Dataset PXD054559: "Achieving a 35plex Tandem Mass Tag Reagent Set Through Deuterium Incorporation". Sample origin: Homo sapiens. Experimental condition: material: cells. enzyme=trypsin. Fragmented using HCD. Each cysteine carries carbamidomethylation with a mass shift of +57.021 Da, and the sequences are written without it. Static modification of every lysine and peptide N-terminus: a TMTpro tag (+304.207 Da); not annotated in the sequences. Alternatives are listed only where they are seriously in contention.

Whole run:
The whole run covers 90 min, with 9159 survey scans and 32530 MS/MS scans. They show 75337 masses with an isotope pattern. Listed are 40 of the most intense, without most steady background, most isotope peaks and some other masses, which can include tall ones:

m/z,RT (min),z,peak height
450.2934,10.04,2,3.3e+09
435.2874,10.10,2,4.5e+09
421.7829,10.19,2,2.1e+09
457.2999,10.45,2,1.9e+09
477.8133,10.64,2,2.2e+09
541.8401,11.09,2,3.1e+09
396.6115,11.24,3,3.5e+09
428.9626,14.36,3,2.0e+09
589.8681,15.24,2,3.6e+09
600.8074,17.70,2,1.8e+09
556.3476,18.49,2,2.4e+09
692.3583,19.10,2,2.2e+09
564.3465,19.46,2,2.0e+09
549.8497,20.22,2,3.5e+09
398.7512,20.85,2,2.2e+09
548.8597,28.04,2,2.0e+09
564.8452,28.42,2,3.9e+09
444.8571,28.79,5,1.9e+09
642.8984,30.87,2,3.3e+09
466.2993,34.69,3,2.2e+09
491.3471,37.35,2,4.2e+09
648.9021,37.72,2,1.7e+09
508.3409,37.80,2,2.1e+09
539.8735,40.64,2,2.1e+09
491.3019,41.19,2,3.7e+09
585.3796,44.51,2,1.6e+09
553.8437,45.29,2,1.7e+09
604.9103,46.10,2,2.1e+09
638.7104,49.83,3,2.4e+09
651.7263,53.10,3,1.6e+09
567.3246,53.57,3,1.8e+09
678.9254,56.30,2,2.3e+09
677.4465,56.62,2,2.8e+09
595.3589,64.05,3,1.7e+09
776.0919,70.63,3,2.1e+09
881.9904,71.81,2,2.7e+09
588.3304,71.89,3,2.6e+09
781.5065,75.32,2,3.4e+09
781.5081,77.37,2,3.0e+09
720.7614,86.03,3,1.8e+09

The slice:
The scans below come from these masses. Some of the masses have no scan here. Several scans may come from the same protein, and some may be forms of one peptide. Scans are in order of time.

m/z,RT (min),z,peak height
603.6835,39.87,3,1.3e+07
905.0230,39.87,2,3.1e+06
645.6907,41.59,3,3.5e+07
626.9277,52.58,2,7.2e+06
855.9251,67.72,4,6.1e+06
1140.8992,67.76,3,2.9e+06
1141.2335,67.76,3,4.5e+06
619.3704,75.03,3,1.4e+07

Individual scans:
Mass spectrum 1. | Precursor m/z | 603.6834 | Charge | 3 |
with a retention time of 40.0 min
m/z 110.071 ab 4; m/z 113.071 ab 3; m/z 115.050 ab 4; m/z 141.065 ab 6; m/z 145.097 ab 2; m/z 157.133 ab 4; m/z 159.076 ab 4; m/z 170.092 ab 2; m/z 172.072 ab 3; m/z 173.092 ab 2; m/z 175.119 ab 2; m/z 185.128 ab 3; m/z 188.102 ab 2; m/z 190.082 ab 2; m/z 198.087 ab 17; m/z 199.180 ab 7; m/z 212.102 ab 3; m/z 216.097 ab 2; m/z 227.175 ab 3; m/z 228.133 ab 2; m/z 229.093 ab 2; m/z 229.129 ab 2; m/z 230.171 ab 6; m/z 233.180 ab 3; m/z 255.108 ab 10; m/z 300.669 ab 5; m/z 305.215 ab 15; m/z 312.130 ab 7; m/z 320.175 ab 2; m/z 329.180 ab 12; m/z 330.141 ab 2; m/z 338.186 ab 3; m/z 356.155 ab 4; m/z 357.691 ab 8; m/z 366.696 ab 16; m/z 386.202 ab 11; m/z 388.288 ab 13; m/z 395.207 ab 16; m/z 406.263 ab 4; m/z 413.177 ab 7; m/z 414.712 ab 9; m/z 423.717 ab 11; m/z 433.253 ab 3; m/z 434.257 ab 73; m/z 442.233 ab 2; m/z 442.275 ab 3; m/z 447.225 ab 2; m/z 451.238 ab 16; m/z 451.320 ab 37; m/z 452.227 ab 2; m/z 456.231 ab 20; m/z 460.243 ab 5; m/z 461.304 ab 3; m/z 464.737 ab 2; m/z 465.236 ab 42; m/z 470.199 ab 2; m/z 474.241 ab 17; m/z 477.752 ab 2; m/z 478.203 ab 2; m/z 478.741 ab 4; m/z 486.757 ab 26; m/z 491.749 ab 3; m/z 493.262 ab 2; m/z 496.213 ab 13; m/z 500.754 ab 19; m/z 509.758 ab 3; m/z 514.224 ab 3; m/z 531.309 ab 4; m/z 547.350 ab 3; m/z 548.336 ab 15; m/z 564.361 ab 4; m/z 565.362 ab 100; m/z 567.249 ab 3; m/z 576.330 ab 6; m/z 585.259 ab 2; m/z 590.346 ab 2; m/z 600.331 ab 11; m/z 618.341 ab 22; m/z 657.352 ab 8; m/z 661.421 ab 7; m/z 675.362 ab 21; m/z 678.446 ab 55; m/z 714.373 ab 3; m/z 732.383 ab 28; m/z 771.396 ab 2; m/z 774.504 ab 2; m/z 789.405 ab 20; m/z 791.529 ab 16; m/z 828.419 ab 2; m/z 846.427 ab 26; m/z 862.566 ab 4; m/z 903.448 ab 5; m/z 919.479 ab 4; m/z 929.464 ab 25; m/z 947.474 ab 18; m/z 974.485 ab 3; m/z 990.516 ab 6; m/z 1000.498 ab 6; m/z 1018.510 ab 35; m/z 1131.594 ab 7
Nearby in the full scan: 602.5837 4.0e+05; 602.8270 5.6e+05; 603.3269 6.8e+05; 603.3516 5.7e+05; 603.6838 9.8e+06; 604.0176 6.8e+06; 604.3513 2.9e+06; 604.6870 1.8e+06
Match: EPSGGGGTALLNK
Confidence: firm
Protein: mRNA decay activator protein ZFP36L2 (ZFP36L2, P47974)
Peak annotations:
451.320,y1+ +K
565.362,y2+ +N
678.446,y3+ +L
791.529,y4+ +L
862.566,y5+ +A
434.257,b1+ +E
531.309,b2+ +P
618.341,b3+ +S
675.362,b4+ +G
732.383,b5+ +G
789.405,b6+ +G
846.427,b7+ +G
947.474,b8+ +T
1018.510,b9+ +A
1131.594,b10+ +L
547.350,y2-H2O+
548.336,y2-NH3+
661.421,y3-NH3+
774.504,y4-NH3+
600.331,b3-H2O+
657.352,b4-H2O+
714.373,b5-H2O+
771.396,b6-H2O+
828.419,b7-H2O+
929.464,b8-H2O+
1000.498,b9-H2O+
406.263,a1+
590.346,a3+
919.479,a8+
990.516,a9+
115.050,GG internal
141.065,GT-H2O internal
145.097,TA-CO internal
157.133,AL-CO internal
159.076,GT internal
172.072,GGG internal
173.092,TA internal
185.128,AL internal
198.087,GGT-H2O internal
199.180,LL-CO internal
216.097,GGT internal
227.175,LL internal
228.133,LN internal
229.093,GGGG internal
356.155,PSGGG internal
413.177,PSGGGG internal
305.215,cleaved tag

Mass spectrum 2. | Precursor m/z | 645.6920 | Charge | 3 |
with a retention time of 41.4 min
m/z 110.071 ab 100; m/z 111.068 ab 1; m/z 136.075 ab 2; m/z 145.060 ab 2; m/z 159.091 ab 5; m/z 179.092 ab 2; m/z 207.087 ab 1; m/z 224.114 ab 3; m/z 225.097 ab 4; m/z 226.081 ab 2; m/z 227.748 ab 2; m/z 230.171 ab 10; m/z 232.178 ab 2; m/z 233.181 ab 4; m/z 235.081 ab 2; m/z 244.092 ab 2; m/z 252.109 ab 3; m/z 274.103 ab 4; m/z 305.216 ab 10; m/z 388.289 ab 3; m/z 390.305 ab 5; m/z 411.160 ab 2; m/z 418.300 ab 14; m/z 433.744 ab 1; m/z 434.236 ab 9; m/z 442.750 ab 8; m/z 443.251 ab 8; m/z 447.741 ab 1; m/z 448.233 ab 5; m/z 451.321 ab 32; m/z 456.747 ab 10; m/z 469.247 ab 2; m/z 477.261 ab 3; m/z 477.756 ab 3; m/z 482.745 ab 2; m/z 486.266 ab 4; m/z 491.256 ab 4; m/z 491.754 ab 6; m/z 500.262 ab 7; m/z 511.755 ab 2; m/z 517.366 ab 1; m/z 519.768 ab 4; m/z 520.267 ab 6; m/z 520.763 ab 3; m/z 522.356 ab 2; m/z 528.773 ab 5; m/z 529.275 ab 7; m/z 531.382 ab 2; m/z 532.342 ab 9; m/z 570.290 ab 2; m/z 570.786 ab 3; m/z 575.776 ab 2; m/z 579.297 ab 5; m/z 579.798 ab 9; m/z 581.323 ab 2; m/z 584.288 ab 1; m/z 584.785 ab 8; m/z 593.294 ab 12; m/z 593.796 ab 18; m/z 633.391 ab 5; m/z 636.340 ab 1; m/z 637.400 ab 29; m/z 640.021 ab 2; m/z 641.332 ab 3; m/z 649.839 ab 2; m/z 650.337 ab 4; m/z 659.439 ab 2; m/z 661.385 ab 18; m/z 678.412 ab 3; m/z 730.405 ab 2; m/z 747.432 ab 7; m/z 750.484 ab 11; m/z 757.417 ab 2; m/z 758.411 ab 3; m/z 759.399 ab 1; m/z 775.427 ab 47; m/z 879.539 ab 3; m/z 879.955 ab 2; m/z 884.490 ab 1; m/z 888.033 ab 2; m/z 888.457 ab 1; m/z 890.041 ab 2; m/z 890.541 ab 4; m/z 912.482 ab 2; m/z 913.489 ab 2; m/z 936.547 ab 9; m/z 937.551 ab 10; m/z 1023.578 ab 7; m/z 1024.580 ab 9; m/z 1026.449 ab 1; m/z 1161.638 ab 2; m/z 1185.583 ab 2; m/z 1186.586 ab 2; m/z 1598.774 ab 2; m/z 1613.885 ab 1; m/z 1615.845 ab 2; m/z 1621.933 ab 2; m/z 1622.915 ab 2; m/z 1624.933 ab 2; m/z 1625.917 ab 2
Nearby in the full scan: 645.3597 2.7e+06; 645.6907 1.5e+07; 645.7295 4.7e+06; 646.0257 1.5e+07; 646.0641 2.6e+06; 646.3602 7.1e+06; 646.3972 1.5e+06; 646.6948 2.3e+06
Match: LNENHSGELWK
Confidence: firm
Protein: Scaffold protein ILK (ILK, Q13418)
Peak annotations:
451.321,y1+ +K
637.400,y2+ +W
750.484,y3+ +L
936.547,y5+ +GE
1023.578,y6+ +S
418.300,b1+ +L
532.342,b2+ +N
661.385,b3+ +E
775.427,b4+ +N
912.482,b5+ +H
456.747,b5++
500.262,b6++ +S
528.773,b7++ +G
1185.583,b8+ +E
593.294,b8++
649.839,b9++ +L
757.417,b4-H2O+
447.741,b5-H2O++
448.233,b5-NH3++
491.256,b6-H2O++
491.754,b6-NH3++
519.768,b7-H2O++
584.288,b8-H2O++
584.785,b8-NH3++
390.305,a1+
633.391,a3+
747.432,a4+
884.490,a5+
640.021,parent-NH3+++
145.060,SG internal
207.087,HS-H2O internal
224.114,NH-CO internal
225.097,HS internal
226.081,NE-H2O internal
244.092,NE internal
252.109,NH internal
274.103,SGE internal
411.160,HSGE internal
110.071,imm H
159.091,imm W
305.216,cleaved tag
529.275,b7++ isotope
913.489,b5+ isotope
937.551,y5+ isotope
1186.586,b8+ isotope

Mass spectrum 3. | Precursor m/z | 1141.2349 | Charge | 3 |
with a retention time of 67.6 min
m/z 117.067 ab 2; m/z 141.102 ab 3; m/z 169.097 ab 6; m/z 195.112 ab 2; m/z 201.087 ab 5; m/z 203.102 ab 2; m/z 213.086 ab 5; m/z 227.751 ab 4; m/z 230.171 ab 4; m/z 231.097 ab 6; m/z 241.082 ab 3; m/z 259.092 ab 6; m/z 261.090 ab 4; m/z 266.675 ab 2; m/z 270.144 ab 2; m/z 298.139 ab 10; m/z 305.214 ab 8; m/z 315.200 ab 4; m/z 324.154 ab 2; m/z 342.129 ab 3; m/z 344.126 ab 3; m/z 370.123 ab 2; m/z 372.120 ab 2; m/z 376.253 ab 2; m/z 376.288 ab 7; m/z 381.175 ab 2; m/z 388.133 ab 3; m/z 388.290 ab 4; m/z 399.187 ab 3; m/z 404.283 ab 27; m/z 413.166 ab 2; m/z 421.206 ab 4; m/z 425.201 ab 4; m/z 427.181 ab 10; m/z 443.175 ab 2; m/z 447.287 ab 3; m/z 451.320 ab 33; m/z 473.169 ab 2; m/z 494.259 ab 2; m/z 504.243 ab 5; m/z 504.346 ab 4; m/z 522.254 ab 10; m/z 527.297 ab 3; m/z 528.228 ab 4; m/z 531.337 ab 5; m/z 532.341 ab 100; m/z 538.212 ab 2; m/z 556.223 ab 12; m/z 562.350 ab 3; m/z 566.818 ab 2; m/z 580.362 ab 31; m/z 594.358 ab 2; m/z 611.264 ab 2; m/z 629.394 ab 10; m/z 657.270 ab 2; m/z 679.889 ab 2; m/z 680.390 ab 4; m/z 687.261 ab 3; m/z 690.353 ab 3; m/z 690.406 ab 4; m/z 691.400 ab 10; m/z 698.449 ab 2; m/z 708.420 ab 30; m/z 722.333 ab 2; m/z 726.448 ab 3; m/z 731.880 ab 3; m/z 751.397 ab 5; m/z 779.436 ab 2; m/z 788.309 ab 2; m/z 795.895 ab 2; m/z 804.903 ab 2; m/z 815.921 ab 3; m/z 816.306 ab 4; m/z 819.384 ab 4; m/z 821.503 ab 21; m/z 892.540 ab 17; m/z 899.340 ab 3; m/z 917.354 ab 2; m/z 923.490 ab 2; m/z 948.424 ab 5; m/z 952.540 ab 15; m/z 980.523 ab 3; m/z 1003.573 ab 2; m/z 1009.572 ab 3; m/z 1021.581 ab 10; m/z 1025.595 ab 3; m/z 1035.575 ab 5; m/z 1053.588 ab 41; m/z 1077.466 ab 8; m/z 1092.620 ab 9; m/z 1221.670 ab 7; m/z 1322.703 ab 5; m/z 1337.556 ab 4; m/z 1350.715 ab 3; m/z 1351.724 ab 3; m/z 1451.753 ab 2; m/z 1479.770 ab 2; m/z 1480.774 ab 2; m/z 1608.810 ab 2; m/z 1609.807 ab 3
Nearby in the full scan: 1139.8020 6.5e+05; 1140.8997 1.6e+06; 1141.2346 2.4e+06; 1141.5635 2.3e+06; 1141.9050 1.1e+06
Match: VQPPPETPAEEEMETETEAEALQEK at M+1
Confidence: firm
Protein: Proline-, glutamic acid- and leucine-rich protein 1 (PELP1, Q8IZL8)
Peak annotations:
451.320,y1+ +K
580.362,y2+ +E
708.420,y3+ +Q
821.503,y4+ +L
892.540,y5+ +A
1021.581,y6+ +E
1092.620,y7+ +A
1322.703,y9+ +TE
1451.753,y10+ +E
404.283,b1+ +V
532.341,b2+ +Q
629.394,b3+ +P
726.448,b4+ +P
952.540,b6+ +PE
1053.588,b7+ +T
1221.670,b9+ +PA
1350.715,b10+ +E
1479.770,b11+ +E
1608.810,b12+ +E
562.350,y2-H2O+
690.406,y3-H2O+
691.400,y3-NH3+
1003.573,y6-H2O+
1035.575,b7-H2O+
376.288,a1+
504.346,a2+
698.449,a4+
1025.595,a7+
141.102,PA-CO internal
169.097,PA internal
195.112,PP internal
201.087,AE internal
203.102,ET-CO internal
213.086,ET-H2O internal
231.097,ET internal
241.082,EE-H2O internal
259.092,EE internal
261.090,EM internal
270.144,TPA internal
298.139,PAE internal
324.154,PPE internal
370.123,EEE-H2O internal
388.133,EEE internal
399.187,ETPA internal
421.206,PPPE internal
425.201,PPET internal
427.181,PAEE internal
522.254,PPPET internal
556.223,PAEEE internal
687.261,PAEEEM internal
305.214,cleaved tag
1351.724,b10+ isotope
1480.774,b11+ isotope
1609.807,b12+ isotope

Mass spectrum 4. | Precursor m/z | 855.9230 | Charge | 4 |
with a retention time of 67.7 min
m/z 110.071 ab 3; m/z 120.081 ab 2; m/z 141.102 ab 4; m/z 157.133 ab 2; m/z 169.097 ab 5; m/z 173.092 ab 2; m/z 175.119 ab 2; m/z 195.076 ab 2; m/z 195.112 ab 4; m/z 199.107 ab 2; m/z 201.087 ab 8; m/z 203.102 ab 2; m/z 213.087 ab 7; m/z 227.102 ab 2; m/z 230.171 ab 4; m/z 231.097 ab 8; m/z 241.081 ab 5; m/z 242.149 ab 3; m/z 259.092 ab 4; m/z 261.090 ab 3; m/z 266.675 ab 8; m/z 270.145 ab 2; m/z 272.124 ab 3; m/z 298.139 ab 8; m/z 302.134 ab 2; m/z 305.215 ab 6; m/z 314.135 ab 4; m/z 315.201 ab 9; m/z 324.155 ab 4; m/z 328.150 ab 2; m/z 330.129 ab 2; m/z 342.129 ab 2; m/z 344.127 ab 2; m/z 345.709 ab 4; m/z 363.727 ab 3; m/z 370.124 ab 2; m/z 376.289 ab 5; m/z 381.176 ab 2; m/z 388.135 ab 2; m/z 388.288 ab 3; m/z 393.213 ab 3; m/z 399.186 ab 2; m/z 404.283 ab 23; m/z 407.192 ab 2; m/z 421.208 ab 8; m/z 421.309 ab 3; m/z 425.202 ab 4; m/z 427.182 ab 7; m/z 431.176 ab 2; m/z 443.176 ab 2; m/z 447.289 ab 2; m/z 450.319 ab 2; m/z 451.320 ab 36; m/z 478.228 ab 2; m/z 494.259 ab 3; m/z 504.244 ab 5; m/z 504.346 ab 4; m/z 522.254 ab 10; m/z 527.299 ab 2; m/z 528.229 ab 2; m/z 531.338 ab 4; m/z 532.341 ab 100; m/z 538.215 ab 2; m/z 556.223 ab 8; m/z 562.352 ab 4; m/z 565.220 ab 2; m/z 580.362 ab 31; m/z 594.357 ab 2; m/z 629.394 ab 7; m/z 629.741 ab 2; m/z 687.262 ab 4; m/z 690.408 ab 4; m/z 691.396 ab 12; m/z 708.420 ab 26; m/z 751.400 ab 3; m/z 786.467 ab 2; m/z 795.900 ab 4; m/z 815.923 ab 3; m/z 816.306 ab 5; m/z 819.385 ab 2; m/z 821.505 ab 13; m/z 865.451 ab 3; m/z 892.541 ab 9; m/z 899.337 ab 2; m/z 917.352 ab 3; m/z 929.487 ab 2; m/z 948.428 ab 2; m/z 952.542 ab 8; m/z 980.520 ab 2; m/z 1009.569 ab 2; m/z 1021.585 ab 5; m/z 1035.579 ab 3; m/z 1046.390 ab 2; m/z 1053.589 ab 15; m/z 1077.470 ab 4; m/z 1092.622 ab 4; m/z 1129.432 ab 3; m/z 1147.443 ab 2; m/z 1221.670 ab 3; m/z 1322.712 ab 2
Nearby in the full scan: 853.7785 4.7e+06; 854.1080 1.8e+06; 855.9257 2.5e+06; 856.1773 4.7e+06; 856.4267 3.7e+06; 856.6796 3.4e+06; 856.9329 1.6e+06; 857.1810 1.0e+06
Match: VQPPPETPAEEEMETETEAEALQEK
Confidence: firm
Protein: Proline-, glutamic acid- and leucine-rich protein 1 (PELP1, Q8IZL8)
Peak annotations:
451.320,y1+ +K
580.362,y2+ +E
708.420,y3+ +Q
821.505,y4+ +L
892.541,y5+ +A
1021.585,y6+ +E
1092.622,y7+ +A
1322.712,y9+ +TE
404.283,b1+ +V
532.341,b2+ +Q
629.394,b3+ +P
952.542,b6+ +PPE
1053.589,b7+ +T
1221.670,b9+ +PA
562.352,y2-H2O+
690.408,y3-H2O+
691.396,y3-NH3+
345.709,y3-H2O++
1035.579,b7-H2O+
376.289,a1+
504.346,a2+
141.102,PA-CO internal
169.097,PA internal
173.092,AE-CO internal
195.112,PP internal
199.107,TP internal
201.087,AE internal
203.102,ET-CO internal
213.087,ET-H2O internal
227.102,PE internal
231.097,ET internal
241.081,EE-H2O internal
242.149,LQ internal
259.092,EE internal
261.090,EM internal
270.145,TPA internal
272.124,AEA internal
298.139,PAE internal
302.134,TEA internal
324.155,PPE internal
328.150,PET internal
330.129,AEE internal
370.124,EEE-H2O internal
388.135,EEE internal
399.186,ETPA internal
421.208,PPPE internal
425.202,PPET internal
427.182,PAEE internal
431.176,ETEA internal
522.254,PPPET internal
556.223,PAEEE internal
687.262,PAEEEM internal
305.215,cleaved tag

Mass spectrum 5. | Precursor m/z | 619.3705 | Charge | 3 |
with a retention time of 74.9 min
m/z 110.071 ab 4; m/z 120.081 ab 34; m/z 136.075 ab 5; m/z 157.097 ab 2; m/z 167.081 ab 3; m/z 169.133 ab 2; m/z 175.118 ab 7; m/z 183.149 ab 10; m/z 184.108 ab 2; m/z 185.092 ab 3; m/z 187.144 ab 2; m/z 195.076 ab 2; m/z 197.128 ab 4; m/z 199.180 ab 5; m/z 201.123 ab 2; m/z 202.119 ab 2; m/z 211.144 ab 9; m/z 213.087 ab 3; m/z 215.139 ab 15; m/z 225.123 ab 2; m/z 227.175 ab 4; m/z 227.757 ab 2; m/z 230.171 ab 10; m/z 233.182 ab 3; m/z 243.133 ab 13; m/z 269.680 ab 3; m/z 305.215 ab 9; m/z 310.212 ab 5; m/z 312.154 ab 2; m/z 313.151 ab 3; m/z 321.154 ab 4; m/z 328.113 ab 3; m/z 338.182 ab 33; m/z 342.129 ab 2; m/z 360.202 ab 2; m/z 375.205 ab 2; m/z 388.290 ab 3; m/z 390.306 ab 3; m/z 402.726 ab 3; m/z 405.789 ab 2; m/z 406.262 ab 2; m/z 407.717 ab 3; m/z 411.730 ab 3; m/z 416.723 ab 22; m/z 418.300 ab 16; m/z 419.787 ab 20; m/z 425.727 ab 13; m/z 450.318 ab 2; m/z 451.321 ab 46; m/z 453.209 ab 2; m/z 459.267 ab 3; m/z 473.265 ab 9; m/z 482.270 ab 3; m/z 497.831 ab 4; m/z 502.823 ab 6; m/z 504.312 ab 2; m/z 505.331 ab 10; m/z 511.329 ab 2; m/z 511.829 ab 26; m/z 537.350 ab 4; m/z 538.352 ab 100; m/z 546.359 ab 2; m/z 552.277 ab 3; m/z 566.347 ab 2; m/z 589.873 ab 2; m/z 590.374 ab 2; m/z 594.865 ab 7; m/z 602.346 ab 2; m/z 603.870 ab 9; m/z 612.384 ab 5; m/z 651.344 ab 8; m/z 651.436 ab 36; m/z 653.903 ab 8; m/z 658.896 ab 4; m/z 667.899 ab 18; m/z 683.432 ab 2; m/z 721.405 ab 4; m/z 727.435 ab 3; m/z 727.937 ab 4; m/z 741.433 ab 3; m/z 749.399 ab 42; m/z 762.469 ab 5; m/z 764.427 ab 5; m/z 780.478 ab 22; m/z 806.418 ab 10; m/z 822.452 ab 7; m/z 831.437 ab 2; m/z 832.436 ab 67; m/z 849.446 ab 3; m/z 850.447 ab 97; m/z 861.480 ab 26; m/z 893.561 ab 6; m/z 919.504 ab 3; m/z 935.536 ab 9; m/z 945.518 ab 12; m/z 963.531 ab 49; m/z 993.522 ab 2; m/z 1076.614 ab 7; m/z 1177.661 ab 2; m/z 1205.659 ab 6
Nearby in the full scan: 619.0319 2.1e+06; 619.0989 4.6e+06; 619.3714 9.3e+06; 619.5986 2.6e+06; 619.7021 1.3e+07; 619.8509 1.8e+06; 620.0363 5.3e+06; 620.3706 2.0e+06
Match: LSDETLLEISK
Confidence: good
Protein: Hexokinase-2 (HK2, P52789)
Peak annotations:
451.321,y1+ +K
538.352,y2+ +S
269.680,y2++
651.436,y3+ +I
780.478,y4+ +E
893.561,y5+ +L
418.300,b1+ +L
505.331,b2+ +S
749.399,b4+ +DE
850.447,b5+ +T
963.531,b6+ +L
1076.614,b7+ +L
1205.659,b8+ +E
762.469,y4-H2O+
602.346,b3-H2O+
832.436,b5-H2O+
945.518,b6-H2O+
390.306,a1+
721.405,a4+
822.452,a5+
935.536,a6+
1177.661,a8+
187.144,TL-CO internal
197.128,TL-H2O internal
199.180,LL-CO internal
201.123,IS internal
215.139,TL internal
225.123,LE-H2O internal
227.175,LL internal
243.133,LE internal
305.215,cleaved tag

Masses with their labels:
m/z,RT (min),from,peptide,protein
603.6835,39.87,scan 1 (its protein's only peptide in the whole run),EPSGGGGTALLNK,ZFP36L2 (rests on one peptide)
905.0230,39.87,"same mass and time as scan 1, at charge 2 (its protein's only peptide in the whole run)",EPSGGGGTALLNK,ZFP36L2 (rests on one peptide)
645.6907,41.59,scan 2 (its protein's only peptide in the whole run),LNENHSGELWK,ILK (rests on one peptide)
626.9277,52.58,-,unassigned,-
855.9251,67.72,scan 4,VQPPPETPAEEEMETETEAEALQEK,PELP1
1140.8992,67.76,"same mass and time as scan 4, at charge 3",VQPPPETPAEEEMETETEAEALQEK,PELP1
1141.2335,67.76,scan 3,VQPPPETPAEEEMETETEAEALQEK at M+1,PELP1
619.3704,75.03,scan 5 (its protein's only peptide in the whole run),LSDETLLEISK,HK2 (rests on one peptide)